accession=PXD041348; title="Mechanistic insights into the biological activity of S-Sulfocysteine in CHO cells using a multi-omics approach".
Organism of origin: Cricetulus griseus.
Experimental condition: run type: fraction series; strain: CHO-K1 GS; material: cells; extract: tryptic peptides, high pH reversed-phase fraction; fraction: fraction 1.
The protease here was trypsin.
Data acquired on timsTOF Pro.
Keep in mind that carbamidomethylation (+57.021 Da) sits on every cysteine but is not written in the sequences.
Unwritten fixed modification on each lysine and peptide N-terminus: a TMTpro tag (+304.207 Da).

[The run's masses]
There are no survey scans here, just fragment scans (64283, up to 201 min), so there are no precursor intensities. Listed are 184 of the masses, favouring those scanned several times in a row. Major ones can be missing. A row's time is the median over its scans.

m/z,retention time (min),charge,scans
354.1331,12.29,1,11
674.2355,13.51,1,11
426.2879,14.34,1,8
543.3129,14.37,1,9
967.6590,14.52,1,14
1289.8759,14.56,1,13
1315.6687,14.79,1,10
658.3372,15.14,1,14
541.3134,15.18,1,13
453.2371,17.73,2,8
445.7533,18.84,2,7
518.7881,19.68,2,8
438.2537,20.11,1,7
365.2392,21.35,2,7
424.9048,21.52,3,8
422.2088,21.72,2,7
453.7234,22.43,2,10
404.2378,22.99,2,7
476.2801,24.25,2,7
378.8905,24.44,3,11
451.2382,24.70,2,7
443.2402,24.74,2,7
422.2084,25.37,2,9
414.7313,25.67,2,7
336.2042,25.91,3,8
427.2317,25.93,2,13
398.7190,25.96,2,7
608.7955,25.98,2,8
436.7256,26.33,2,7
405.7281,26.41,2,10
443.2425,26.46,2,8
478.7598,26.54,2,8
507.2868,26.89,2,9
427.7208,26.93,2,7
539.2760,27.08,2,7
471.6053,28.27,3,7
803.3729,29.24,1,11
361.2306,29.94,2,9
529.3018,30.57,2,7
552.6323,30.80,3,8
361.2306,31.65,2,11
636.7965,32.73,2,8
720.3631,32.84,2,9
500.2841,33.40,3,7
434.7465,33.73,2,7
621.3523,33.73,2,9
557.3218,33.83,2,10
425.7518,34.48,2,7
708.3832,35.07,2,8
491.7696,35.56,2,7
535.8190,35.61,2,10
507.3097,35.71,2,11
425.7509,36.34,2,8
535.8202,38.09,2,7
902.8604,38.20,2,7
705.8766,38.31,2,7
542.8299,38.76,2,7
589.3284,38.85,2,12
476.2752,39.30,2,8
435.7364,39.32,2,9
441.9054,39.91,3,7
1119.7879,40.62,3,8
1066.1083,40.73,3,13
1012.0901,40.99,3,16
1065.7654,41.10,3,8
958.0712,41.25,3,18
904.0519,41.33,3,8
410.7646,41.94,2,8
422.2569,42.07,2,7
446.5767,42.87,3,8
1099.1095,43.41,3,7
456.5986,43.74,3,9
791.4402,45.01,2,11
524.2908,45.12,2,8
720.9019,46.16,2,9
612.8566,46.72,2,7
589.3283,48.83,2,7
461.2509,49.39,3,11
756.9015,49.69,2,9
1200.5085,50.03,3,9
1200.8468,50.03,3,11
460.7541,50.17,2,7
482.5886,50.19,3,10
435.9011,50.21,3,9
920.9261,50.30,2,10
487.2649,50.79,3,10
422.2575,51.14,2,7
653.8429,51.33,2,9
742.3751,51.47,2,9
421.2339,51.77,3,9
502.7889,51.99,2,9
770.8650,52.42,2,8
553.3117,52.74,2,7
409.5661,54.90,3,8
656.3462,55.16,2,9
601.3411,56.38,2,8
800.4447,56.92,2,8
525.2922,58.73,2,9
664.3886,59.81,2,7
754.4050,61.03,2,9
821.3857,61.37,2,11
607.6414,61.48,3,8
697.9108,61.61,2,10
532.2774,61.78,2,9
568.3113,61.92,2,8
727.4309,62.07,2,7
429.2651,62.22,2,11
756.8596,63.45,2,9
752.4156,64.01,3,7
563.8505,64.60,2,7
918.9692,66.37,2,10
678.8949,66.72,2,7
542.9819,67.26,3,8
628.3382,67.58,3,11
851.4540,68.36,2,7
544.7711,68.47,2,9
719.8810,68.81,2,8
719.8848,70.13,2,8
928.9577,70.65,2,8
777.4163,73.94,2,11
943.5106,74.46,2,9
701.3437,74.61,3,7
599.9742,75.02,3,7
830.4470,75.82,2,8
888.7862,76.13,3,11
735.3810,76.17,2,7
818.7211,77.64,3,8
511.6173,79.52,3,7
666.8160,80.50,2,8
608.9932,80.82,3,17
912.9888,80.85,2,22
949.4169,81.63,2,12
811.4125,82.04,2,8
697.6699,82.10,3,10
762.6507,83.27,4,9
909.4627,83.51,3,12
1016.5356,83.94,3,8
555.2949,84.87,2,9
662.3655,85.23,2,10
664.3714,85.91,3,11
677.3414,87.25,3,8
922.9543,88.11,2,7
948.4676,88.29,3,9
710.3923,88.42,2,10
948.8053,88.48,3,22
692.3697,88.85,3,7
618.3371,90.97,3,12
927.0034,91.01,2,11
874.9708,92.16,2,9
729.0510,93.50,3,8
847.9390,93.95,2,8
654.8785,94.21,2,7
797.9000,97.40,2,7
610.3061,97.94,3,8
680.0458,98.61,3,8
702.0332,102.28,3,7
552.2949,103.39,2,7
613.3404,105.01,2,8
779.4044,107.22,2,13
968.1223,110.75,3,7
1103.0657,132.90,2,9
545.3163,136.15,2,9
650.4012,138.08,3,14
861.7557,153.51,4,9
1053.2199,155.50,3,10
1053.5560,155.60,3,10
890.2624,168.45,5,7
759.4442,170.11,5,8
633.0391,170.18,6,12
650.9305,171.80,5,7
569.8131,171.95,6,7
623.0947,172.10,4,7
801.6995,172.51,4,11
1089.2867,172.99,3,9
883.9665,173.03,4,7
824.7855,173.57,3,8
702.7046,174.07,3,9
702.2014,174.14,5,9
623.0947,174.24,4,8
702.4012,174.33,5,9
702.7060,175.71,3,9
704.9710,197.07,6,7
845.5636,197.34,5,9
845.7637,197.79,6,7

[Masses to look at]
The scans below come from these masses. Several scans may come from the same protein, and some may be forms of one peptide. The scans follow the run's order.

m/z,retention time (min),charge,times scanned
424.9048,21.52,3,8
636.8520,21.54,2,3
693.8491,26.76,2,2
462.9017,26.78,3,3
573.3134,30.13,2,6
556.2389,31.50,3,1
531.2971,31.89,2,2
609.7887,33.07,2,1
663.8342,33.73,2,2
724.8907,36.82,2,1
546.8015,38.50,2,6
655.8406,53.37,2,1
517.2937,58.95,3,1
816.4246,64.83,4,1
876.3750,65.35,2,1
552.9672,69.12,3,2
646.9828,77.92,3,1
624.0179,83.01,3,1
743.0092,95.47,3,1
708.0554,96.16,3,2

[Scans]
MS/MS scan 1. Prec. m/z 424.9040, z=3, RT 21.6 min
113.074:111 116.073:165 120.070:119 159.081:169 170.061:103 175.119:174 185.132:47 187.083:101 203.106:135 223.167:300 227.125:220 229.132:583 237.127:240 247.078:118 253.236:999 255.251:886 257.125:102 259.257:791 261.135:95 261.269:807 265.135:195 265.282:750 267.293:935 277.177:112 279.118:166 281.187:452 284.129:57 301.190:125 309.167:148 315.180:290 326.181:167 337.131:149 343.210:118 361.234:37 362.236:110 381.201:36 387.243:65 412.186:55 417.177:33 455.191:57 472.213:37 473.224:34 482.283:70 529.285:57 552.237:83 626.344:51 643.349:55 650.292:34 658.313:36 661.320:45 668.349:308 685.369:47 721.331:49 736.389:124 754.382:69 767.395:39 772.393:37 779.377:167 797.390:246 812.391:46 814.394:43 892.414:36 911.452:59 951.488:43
Proposed peptide: GPEGERPAR (confidence 95%)
Source protein: Small ribosomal subunit protein eS10 (Rps10, A0A3L7IM84)
Identified fragments: 175.119 [y1 +R], 343.210 [y3 +PA], 685.369 [y6 +GER], 911.452 [y8 +PE], 362.236 [b1 +G], 229.132 [y2-NH3], 326.181 [y3-NH3], 482.283 [y4-NH3], 668.349 [y6-NH3], 797.390 [y7-NH3]

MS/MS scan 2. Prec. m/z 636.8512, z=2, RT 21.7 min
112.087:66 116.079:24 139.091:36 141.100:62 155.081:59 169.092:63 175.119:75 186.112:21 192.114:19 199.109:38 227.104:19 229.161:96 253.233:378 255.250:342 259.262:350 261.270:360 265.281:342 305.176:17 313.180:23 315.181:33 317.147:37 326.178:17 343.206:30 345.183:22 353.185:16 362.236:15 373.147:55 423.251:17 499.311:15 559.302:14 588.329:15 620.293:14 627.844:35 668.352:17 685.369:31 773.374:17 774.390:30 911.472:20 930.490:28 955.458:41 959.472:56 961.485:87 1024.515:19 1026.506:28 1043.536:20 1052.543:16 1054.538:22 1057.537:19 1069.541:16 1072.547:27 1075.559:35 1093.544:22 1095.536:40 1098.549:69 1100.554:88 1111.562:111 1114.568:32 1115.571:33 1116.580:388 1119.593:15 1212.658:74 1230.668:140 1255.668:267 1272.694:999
The same neutral mass as scan 1, in a different charge state and at about the same time. The peaks in common include that scan's b1, y1, y3, y6 and y8.
Proposed peptide: GPEGERPAR (confidence 90%)
Source protein: Small ribosomal subunit protein eS10 (Rps10, A0A3L7IM84)
Identified fragments: 175.119 [y1 +R], 343.206 [y3 +PA], 499.311 [y4 +R], 685.369 [y6 +GE], 911.472 [y8 +PE], 362.236 [b1 +G], 588.329 [b3 +PE], 774.390 [b5 +GE], 930.490 [b6 +R], 326.178 [y3-NH3], 668.352 [y6-NH3], 627.844 [prec-H2O++], 1272.694 [prec], 112.087 [Imm-R-NH3]

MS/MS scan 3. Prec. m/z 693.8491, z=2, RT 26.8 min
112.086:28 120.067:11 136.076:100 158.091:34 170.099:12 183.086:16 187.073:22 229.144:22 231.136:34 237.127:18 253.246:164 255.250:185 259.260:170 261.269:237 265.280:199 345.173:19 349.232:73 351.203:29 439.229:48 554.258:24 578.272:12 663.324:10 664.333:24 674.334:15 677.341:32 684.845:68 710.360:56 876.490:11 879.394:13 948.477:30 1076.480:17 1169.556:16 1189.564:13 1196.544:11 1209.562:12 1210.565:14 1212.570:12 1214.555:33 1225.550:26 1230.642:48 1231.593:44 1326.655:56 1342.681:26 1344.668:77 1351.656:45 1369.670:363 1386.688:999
Proposed peptide: GEADRDTYR (confidence 90%)
Source protein: Small ribosomal subunit protein eS10 (Rps10, A0A3L7IM84)
Identified fragments: 439.229 [y3 +TYR], 554.258 [y4 +D], 710.360 [y5 +R], 677.341 [b4], 948.477 [b6 +RD], 1212.570 [b8 +TY], 158.091 [y1-NH3], 879.394 [y7-NH3], 684.845 [prec-H2O++], 1386.688 [prec], 112.086 [Imm-R-NH3], 136.076 [Imm-Y]

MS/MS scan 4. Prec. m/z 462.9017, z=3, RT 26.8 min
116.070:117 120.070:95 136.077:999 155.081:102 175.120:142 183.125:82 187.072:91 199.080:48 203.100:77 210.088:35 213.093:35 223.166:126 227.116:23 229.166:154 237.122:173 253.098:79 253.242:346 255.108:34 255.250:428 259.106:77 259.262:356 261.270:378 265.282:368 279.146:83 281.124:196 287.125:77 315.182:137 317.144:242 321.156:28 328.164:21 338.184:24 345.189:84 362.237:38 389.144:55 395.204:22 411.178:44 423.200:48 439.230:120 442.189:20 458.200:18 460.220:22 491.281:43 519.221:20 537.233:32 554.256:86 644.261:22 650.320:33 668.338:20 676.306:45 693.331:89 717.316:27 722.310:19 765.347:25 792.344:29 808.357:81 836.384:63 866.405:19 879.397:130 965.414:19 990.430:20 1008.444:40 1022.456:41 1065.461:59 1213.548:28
Proposed peptide: GEADRDTYR (confidence 99%)
Source protein: Small ribosomal subunit protein eS10 (Rps10, A0A3L7IM84)
Identified fragments: 175.120 [y1 +R], 338.184 [y2 +Y], 439.230 [y3 +T], 554.256 [y4 +D], 362.237 [b1 +G], 491.281 [b2 +E], 321.156 [y2-NH3], 537.233 [y4-NH3], 693.331 [y5-NH3], 808.357 [y6-NH3], 879.397 [y7-NH3], 1008.444 [y8-NH3], 458.200 [internal ADRD], 136.077 [Imm-Y]

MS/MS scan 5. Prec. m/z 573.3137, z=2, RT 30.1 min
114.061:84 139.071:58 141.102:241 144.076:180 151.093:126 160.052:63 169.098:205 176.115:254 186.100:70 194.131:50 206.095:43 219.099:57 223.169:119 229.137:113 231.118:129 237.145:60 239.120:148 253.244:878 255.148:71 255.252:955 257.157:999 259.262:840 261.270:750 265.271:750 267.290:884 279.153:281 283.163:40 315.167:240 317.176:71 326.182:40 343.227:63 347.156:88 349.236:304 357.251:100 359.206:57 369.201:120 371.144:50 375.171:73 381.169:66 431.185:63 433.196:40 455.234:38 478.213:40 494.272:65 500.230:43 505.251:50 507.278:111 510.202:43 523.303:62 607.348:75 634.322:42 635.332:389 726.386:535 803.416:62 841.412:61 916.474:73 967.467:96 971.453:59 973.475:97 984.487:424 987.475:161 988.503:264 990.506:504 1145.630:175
Proposed peptide: DSQPAAPR (confidence 90%)
Source protein: AFG3-like protein 2 isoform X2 (Afg3l2, A0A9J7JHN4)
Identified fragments: 726.386 [y7], 507.278 [b2 +DS], 635.332 [b3 +Q], 803.416 [b5 +PA], 255.148 [y2-NH3], 326.182 [y3-NH3], 494.272 [y5-NH3], 607.348 [a3], 1145.630 [prec]

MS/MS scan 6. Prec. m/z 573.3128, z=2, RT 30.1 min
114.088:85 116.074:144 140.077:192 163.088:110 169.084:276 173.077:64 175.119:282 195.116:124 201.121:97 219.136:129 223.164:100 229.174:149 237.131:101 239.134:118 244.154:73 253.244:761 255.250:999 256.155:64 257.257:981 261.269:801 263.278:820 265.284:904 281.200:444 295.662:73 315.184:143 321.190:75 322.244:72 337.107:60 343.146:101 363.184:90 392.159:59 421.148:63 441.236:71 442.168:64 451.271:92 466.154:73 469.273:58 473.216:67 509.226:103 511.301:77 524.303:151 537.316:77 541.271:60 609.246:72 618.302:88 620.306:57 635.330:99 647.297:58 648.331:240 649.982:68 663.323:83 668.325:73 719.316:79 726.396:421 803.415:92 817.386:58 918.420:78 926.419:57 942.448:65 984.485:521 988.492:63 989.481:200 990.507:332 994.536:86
Same precursor as scan 5 and at about the same time. The peaks in common include that scan's b3, b5 and y7.
Proposed peptide: DSQPAAPR (confidence 90%)
Source protein: AFG3-like protein 2 isoform X2 (Afg3l2, A0A9J7JHN4)
Identified fragments: 175.119 [y1 +R], 511.301 [y5], 256.155 [y5++], 726.396 [y7 +SQ], 635.330 [b3 +DSQ], 803.415 [b5 +PA], 618.302 [b3-NH3]

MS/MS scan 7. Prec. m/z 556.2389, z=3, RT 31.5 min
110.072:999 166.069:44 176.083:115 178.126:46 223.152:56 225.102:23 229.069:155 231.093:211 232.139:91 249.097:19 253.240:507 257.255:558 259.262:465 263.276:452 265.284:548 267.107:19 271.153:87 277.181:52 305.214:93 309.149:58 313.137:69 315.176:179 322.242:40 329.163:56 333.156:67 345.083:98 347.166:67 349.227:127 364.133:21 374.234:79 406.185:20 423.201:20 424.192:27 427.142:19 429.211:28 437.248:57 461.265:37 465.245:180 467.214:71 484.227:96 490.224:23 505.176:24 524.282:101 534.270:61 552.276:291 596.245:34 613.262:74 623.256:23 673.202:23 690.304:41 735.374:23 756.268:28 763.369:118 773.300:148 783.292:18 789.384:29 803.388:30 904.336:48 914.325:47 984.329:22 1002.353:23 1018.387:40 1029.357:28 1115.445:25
Proposed peptide: CSPNMCEHDGR (confidence 99%)
Source protein: Contactin associated protein-like 1 (A0A8C2N713)
Identified fragments: 232.139 [y2 +GR], 347.166 [y3 +D], 484.227 [y4 +H], 613.262 [y5 +E], 773.300 [y6 +C], 904.336 [y7 +M], 1018.387 [y8 +N], 1115.445 [y9 +P], 465.245 [b1 +C], 552.276 [b2 +S], 763.369 [b4 +PN], 329.163 [y3-H2O], 596.245 [y5-NH3], 756.268 [y6-NH3], 534.270 [b2-H2O], 437.248 [a1], 524.282 [a2], 735.374 [a4], 427.142 [internal CEH], 110.072 [Imm-H], 305.214 [tag ion]

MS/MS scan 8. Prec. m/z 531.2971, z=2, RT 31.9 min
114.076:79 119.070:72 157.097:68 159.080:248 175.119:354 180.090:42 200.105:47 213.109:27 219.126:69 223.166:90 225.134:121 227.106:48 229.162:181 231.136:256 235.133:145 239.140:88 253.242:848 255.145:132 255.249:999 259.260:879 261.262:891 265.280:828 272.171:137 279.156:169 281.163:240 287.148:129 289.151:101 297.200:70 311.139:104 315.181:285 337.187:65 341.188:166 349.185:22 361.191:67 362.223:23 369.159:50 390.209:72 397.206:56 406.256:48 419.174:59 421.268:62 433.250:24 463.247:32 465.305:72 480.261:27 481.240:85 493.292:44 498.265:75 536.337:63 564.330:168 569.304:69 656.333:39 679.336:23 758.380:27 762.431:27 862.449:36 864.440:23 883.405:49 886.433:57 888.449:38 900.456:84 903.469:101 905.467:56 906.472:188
Proposed peptide: TSAPEPR (confidence 90%)
Source protein: Serine/threonine-protein phosphatase 4 regulatory subunit 2 isoform X2 (Ppp4r2, A0A9J7GKL7)
Identified fragments: 175.119 [y1 +R], 272.171 [y2 +P], 498.265 [y4 +PE], 569.304 [y5 +A], 656.333 [y6 +S], 406.256 [b1 +T], 493.292 [b2 +S], 564.330 [b3 +A], 255.145 [y2-NH3], 481.240 [y4-NH3], 536.337 [a3]

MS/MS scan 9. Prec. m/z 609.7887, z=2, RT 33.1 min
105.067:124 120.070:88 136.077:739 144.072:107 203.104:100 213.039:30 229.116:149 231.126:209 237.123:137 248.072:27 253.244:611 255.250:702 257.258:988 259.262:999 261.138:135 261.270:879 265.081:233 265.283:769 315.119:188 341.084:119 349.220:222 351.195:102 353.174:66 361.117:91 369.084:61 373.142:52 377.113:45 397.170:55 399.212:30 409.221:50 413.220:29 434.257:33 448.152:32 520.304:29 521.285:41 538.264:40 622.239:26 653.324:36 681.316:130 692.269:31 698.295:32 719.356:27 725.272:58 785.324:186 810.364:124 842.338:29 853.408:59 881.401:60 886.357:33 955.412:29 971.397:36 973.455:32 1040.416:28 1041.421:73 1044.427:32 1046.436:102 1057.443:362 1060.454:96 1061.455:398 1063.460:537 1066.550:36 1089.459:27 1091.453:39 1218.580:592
Proposed peptide: ESCEAYR (confidence 90%)
Source protein: Contactin associated protein-like 1 (A0A8C2N713)
Identified fragments: 409.221 [y3 +AYR], 538.264 [y4 +E], 698.295 [y5 +C], 785.324 [y6 +S], 434.257 [b1 +E], 521.285 [b2 +S], 681.316 [b3 +C], 810.364 [b4 +E], 881.401 [b5 +A], 653.324 [a3], 853.408 [a5], 1218.580 [prec], 136.077 [Imm-Y]

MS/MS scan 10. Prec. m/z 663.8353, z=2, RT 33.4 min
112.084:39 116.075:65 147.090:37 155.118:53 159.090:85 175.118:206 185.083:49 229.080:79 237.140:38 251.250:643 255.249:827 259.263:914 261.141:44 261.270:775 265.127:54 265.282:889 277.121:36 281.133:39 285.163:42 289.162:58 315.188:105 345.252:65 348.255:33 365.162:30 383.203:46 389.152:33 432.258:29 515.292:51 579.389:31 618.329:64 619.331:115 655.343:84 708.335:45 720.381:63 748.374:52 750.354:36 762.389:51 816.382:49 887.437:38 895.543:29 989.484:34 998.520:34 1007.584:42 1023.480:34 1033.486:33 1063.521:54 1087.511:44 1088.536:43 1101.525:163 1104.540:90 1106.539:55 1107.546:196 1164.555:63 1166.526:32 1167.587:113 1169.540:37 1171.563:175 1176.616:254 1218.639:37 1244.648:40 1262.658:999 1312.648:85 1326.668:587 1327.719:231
Proposed peptide: AAGDEM[Oxidation]GTVR (confidence 90%)
Source protein: Serine/threonine-protein kinase 4 (Stk4, G3HLS6)
Identified fragments: 175.118 [y1 +R], 432.258 [y4 +GTV], 708.335 [y6 +EM[Oxidation]], 619.331 [b4], 748.374 [b5 +E], 515.292 [y5-CH4SO], 816.382 [y8-CH4SO], 989.484 [b8-CH4SO], 348.255 [a1], 720.381 [a5]

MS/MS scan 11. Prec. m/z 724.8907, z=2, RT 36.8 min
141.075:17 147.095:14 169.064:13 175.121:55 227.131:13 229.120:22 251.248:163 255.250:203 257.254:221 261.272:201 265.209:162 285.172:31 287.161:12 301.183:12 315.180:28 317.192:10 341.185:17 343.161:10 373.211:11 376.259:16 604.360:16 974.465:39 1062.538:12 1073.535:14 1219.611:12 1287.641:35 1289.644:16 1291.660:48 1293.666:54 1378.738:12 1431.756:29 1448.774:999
Proposed peptide: AVESGGQGAAAAR (confidence 85%)
Source protein: Ubiquitin carboxyl-terminal hydrolase (Mindy2, A0A8C2LN59)
Identified fragments: 175.121 [y1 +R], 317.192 [y3 +AA], 974.465 [y11], 1073.535 [y12 +V], 376.259 [b1 +A], 604.360 [b3 +VE], 1448.774 [prec]

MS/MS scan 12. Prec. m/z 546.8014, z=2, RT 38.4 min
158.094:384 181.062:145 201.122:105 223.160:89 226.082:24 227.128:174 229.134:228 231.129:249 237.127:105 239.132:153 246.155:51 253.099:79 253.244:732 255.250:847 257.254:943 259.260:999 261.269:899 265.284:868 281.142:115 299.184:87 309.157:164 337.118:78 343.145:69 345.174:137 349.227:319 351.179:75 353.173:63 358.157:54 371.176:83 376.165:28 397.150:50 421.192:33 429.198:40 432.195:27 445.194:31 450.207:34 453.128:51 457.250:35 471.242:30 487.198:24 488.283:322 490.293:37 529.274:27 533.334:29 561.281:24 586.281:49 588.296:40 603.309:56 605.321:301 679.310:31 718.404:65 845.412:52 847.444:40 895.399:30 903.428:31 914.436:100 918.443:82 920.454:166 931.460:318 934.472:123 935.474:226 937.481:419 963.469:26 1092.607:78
Proposed peptide: GQDLEAR (confidence 90%)
Source protein: Melanoma inhibitory activity protein 3 (I79_000063, G3GRB9)
Identified fragments: 246.155 [y2 +AR], 488.283 [y4 +LE], 603.309 [y5 +D], 490.293 [b2 +GQ], 605.321 [b3 +D], 718.404 [b4 +L], 847.444 [b5 +E], 158.094 [y1-NH3], 586.281 [y5-NH3], 588.296 [b3-NH3]

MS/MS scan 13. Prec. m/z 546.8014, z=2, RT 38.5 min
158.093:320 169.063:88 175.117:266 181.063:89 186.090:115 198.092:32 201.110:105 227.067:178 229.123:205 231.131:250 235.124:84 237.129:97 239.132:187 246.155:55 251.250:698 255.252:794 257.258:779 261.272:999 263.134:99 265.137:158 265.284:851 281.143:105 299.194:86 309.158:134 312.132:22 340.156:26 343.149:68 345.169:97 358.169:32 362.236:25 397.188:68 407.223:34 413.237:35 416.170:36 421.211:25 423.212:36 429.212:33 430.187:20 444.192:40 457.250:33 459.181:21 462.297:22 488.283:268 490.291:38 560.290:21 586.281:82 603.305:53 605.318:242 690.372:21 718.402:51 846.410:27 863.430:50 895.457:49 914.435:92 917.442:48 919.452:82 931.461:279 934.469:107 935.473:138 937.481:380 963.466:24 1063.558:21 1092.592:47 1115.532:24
The same precursor as scan 12 and at about the same time. Recurring here: that scan's b2, b3, b4, y2, y4 and y5.
Proposed peptide: GQDLEAR (confidence 98%)
Source protein: Melanoma inhibitory activity protein 3 (I79_000063, G3GRB9)
Identified fragments: 175.117 [y1 +R], 246.155 [y2 +A], 488.283 [y4 +LE], 603.305 [y5 +D], 362.236 [b1 +G], 490.291 [b2 +Q], 605.318 [b3 +D], 718.402 [b4 +L], 158.093 [y1-NH3], 358.169 [y3-NH3], 586.281 [y5-NH3], 462.297 [a2], 1092.592 [prec]

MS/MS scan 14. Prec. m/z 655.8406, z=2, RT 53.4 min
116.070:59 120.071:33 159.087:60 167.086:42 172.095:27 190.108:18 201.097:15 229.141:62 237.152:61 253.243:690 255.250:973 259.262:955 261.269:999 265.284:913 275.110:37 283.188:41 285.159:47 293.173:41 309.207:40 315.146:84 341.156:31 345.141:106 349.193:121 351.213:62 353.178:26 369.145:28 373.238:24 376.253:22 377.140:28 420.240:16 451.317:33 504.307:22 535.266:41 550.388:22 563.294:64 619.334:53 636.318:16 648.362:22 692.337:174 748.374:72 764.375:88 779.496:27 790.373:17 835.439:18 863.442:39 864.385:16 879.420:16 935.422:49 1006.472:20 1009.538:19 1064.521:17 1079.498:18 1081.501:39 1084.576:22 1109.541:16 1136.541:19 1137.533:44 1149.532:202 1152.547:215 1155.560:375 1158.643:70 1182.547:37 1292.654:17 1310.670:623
Against scan 10, this peptide measures about 15.99 Da lighter. Recurring here: that scan's b4 and b5. Shifted by that mass: scan 10's y6 to 692.337.
Proposed peptide: AAGDEMGTVR (confidence 90%)
Source protein: Serine/threonine-protein kinase 4 (Stk4, G3HLS6)
Identified fragments: 563.294 [y5], 692.337 [y6 +E], 864.385 [y8 +GD], 935.422 [y9 +A], 376.253 [b1 +A], 504.307 [b3 +AG], 619.334 [b4 +D], 748.374 [b5 +E], 879.420 [b6 +M], 1310.670 [prec]

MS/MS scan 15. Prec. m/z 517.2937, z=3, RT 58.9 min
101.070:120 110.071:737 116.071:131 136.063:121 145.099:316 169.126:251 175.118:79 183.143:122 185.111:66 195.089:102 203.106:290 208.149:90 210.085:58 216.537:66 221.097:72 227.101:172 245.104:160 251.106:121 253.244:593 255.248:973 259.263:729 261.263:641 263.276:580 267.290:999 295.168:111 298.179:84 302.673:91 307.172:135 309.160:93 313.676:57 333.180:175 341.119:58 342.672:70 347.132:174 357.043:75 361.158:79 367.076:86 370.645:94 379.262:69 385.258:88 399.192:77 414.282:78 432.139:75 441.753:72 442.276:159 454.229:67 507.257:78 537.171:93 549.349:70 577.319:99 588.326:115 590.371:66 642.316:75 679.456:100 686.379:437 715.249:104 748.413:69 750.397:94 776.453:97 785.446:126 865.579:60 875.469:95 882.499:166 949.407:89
Proposed peptide: HEPPVTAEPIR (confidence 99%)
Source protein: Pseudouridylate synthase RPUSD2 (I79_016219, G3HYS7)
Identified fragments: 175.118 [y1 +R], 385.258 [y3 +PI], 686.379 [y6 +TAE], 785.446 [y7 +V], 882.499 [y8 +P], 441.753 [y8++], 110.071 [Imm-H]

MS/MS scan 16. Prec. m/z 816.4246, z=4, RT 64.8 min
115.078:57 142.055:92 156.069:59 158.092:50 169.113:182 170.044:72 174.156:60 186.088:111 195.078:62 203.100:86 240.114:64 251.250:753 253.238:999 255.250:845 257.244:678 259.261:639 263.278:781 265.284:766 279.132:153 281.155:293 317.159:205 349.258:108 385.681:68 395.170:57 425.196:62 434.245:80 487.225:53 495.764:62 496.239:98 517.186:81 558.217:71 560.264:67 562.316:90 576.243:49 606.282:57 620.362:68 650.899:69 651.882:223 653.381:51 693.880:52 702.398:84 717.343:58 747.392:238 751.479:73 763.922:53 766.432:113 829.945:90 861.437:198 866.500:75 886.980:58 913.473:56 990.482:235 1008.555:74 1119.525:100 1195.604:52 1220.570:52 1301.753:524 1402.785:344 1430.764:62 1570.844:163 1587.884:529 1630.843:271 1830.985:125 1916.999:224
Proposed peptide: EQGQGGEEQVSGNAGQTPAPVADSGKR (confidence 90%)
Source protein: Pseudouridylate synthase RPUSD2 (I79_016219, G3HYS7)
Identified fragments: 751.479 [y4], 866.500 [y5 +D], 1301.753 [y10], 1402.785 [y11 +T], 1587.884 [y13 +GQ], 829.945 [y14++ +A], 886.980 [y15++ +N], 1916.999 [y17 +SG], 1008.555 [y18++ +V], 562.316 [b2 +EQ], 747.392 [b4 +GQ], 861.437 [b6 +GG], 990.482 [b7 +E], 1119.525 [b8 +E], 158.092 [y1-NH3], 1570.844 [y13-NH3]

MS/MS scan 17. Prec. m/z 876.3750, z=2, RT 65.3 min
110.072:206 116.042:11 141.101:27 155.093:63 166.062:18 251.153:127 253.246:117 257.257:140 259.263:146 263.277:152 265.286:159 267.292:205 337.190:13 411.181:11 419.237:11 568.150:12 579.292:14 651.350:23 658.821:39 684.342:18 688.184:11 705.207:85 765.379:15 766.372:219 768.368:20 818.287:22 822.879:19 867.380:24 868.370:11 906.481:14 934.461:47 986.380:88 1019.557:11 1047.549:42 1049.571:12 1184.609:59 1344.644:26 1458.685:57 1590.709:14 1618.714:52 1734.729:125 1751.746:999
Proposed peptide: SCVDPALHCNCD (confidence 99%)
Source protein: Contactin associated protein-like 1 (A0A8C2N713)
Identified fragments: 568.150 [y4], 705.207 [y5 +H], 818.287 [y6 +L], 986.380 [y8 +PA], 651.350 [b3 +SCV], 766.372 [b4 +D], 934.461 [b6 +PA], 1047.549 [b7 +L], 1184.609 [b8 +H], 1344.644 [b9 +C], 1458.685 [b10 +N], 1618.714 [b11 +C], 688.184 [y5-NH3], 1019.557 [a7], 1590.709 [a11], 867.380 [prec-H2O++], 1751.746 [prec], 411.181 [internal LHC], 110.072 [Imm-H]

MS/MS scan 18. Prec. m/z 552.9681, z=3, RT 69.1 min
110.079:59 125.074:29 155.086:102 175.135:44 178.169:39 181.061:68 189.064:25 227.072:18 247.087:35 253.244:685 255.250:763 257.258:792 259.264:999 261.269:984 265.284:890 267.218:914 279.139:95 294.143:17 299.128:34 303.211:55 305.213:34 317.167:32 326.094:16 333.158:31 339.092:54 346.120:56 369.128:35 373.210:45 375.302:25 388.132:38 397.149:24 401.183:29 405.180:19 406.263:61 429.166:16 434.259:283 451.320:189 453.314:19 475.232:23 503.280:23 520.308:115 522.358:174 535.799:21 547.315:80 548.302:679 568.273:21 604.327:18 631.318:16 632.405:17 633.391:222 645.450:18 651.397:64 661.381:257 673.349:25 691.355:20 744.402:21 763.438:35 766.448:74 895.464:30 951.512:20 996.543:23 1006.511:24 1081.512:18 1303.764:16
Proposed peptide: ENITEDEAK (confidence 99%)
Source protein: Melanoma inhibitory activity protein 3 (I79_000063, G3GRB9)
Identified fragments: 451.320 [y1 +K], 522.358 [y2 +A], 651.397 [y3 +E], 895.464 [y5 +ED], 434.259 [b1 +E], 548.302 [b2 +N], 661.381 [b3 +I], 1006.511 [b6 +TED], 406.263 [a1], 520.308 [a2], 633.391 [a3], 305.213 [tag ion]

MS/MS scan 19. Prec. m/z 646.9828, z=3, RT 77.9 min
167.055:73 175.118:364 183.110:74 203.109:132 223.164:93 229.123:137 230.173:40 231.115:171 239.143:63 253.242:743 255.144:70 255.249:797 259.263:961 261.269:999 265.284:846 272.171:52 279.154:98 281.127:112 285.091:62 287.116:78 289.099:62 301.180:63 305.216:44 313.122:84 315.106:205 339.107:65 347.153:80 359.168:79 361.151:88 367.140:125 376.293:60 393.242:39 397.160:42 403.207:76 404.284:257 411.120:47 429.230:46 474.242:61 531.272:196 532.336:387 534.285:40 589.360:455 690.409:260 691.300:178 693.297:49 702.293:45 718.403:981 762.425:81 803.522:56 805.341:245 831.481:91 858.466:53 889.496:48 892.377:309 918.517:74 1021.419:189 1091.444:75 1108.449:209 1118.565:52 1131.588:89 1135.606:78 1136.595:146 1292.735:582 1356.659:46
Proposed peptide: VQGELSESNCGAMPR (confidence 99%)
Source protein: Contactin associated protein-like 1 (A0A8C2N713)
Identified fragments: 175.118 [y1 +R], 272.171 [y2 +P], 403.207 [y3 +M], 474.242 [y4 +A], 531.272 [y5 +G], 691.300 [y6 +C], 805.341 [y7 +N], 892.377 [y8 +S], 1021.419 [y9 +E], 1108.449 [y10 +S], 404.284 [b1 +V], 532.336 [b2 +Q], 589.360 [b3 +G], 718.403 [b4 +E], 831.481 [b5 +L], 918.517 [b6 +S], 255.144 [y2-NH3], 376.293 [a1], 690.409 [a4], 305.216 [tag ion]

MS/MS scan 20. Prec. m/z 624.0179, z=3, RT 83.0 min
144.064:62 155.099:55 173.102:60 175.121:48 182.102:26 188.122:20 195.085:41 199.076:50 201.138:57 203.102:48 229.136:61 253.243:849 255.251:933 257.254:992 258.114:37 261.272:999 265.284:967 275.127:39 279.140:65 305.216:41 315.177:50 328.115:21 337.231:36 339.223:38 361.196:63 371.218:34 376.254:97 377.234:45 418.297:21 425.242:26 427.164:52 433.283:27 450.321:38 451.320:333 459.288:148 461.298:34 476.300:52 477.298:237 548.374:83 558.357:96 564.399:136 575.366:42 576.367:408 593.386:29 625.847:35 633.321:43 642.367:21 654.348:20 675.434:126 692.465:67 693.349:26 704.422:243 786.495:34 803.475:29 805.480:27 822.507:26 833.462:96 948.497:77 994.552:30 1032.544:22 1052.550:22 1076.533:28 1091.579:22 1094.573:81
Proposed peptide: ATVQEDTEQLK (confidence 99%)
Source protein: Activity-dependent neuroprotector homeobox protein (Adnp, G3HEU6)
Identified fragments: 451.320 [y1 +K], 564.399 [y2 +L], 692.465 [y3 +Q], 376.254 [b1 +A], 477.298 [b2 +T], 576.367 [b3 +V], 704.422 [b4 +Q], 833.462 [b5 +E], 948.497 [b6 +D], 675.434 [y3-NH3], 459.288 [b2-H2O], 558.357 [b3-H2O], 548.374 [a3], 305.216 [tag ion]

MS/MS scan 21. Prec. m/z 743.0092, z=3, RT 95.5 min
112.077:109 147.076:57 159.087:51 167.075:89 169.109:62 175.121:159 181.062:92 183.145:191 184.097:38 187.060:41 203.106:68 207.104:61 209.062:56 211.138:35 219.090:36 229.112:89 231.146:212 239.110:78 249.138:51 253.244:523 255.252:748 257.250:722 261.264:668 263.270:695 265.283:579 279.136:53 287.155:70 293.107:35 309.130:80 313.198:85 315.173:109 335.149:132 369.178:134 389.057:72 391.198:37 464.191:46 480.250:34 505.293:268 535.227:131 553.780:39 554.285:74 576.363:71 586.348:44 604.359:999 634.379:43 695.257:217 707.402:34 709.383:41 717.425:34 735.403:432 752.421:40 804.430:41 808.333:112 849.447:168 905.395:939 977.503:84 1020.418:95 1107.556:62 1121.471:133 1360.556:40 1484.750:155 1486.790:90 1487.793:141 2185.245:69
Proposed peptide: AEVMNQETDPLCAECR (confidence 99%)
Source protein: Pseudouridylate synthase RPUSD2 (I79_016219, G3HYS7)
Identified fragments: 175.121 [y1 +R], 335.149 [y2 +C], 464.191 [y3 +E], 535.227 [y4 +A], 695.257 [y5 +C], 808.333 [y6 +L], 905.395 [y7 +P], 1020.418 [y8 +D], 1121.471 [y9 +T], 505.293 [b2 +AE], 604.359 [b3 +V], 735.403 [b4 +M], 849.447 [b5 +N], 977.503 [b6 +Q], 1360.556 [y11-H2O], 586.348 [b3-H2O], 576.363 [a3], 707.402 [a4]

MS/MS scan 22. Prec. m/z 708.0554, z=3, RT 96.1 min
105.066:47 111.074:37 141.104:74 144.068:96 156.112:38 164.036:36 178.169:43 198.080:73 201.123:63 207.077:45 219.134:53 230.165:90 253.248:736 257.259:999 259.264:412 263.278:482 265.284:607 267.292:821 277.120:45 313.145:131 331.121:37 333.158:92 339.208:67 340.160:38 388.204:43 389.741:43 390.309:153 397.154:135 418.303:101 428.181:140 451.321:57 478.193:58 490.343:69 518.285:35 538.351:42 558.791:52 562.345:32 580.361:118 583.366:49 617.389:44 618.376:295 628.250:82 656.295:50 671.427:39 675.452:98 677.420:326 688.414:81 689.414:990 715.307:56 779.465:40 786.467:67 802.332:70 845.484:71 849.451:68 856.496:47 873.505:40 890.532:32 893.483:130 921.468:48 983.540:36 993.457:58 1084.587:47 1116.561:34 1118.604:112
Proposed peptide: IAEAPSQDLDTPEK (confidence 99%)
Source protein: Pseudouridylate synthase RPUSD2 (I79_016219, G3HYS7)
Identified fragments: 451.321 [y1 +K], 580.361 [y2 +E], 677.420 [y3 +P], 339.208 [y3++], 389.741 [y4++ +T], 893.483 [y5 +D], 418.303 [b1 +I], 618.376 [b3 +AE], 689.414 [b4 +A], 786.467 [b5 +P], 873.505 [b6 +S], 562.345 [y2-H2O], 983.540 [b7-H2O], 390.309 [a1]

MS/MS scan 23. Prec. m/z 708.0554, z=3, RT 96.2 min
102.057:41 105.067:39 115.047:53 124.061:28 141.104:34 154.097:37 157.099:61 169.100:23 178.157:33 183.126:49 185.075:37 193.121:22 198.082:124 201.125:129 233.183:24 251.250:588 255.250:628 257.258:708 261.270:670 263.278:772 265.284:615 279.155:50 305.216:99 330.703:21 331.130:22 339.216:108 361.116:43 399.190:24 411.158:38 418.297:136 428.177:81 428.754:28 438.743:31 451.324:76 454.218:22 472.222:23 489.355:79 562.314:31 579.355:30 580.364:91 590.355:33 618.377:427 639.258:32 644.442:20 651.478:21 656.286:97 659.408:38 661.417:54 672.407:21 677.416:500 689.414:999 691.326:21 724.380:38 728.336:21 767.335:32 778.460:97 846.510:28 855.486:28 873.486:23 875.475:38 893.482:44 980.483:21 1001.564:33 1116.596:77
The same precursor as scan 22 and at about the same time. The peaks in common include that scan's b3, b4, b6, y1, y2, y3, y3++ and y5.
Proposed peptide: IAEAPSQDLDTPEK (confidence 99%)
Source protein: Pseudouridylate synthase RPUSD2 (I79_016219, G3HYS7)
Identified fragments: 451.324 [y1 +K], 580.364 [y2 +E], 677.416 [y3 +P], 339.216 [y3++], 778.460 [y4 +T], 893.482 [y5 +D], 418.297 [b1 +I], 618.377 [b3 +AE], 689.414 [b4 +A], 873.486 [b6 +PS], 1001.564 [b7 +Q], 1116.596 [b8 +D], 659.408 [y3-H2O], 330.703 [y3-NH3++], 875.475 [y5-H2O], 438.743 [y5-NH3++], 855.486 [b6-H2O], 661.417 [a4], 428.177 [internal PSQD], 656.286 [internal PSQDLD], 305.216 [tag ion]

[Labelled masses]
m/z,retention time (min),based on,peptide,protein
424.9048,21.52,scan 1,GPEGERPAR,Rps10
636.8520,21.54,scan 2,GPEGERPAR,Rps10
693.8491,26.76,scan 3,GEADRDTYR,Rps10
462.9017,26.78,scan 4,GEADRDTYR,Rps10
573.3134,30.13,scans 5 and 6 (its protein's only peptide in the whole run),DSQPAAPR,Afg3l2 (rests on one peptide)
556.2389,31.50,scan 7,CSPNMCEHDGR,Contactin associated protein-like 1 (A0A8C2N713)
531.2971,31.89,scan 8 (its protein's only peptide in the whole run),TSAPEPR,Ppp4r2 (rests on one peptide)
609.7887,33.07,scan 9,ESCEAYR,Contactin associated protein-like 1 (A0A8C2N713)
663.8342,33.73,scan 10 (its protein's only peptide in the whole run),AAGDEM[Oxidation]GTVR,Stk4 (rests on one peptide)
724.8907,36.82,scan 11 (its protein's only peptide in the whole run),AVESGGQGAAAAR,Mindy2 (rests on one peptide)
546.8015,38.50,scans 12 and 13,GQDLEAR,Melanoma inhibitory activity protein 3 (G3GRB9)
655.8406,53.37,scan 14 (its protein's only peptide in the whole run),AAGDEMGTVR,Stk4 (rests on one peptide)
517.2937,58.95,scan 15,HEPPVTAEPIR,Pseudouridylate synthase RPUSD2 (G3HYS7)
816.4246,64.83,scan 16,EQGQGGEEQVSGNAGQTPAPVADSGKR,Pseudouridylate synthase RPUSD2 (G3HYS7)
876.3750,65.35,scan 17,SCVDPALHCNCD,Contactin associated protein-like 1 (A0A8C2N713)
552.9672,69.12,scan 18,ENITEDEAK,Melanoma inhibitory activity protein 3 (G3GRB9)
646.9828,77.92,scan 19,VQGELSESNCGAMPR,Contactin associated protein-like 1 (A0A8C2N713)
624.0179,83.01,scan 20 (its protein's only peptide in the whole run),ATVQEDTEQLK,Adnp (rests on one peptide)
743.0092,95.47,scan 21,AEVMNQETDPLCAECR,Pseudouridylate synthase RPUSD2 (G3HYS7)
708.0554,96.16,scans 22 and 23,IAEAPSQDLDTPEK,Pseudouridylate synthase RPUSD2 (G3HYS7)

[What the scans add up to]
- Scans 1, 2, 3 and 4: 2 peptides of Small ribosomal subunit protein eS10 (Rps10, A0A3L7IM84). These scans cover residues 108-116 and 120-128 of its 165 residues.
- Scans 7, 9, 17 and 19: 4 peptides of Contactin associated protein-like 1 (A0A8C2N713). These scans cover residues 553-563, 592-598, 731-742 and 1250-1264 of its 1401 residues.
- Scans 12, 13 and 18: 2 peptides of Melanoma inhibitory activity protein 3 (I79_000063, G3GRB9). These scans cover residues 1696-1704 and 1735-1741 of its 1914 residues.
- Scans 15, 16, 21, 22 and 23: 4 peptides of Pseudouridylate synthase RPUSD2 (I79_016219, G3HYS7). These scans cover residues 100-126, 241-251, 494-507 and 511-526 of its 568 residues.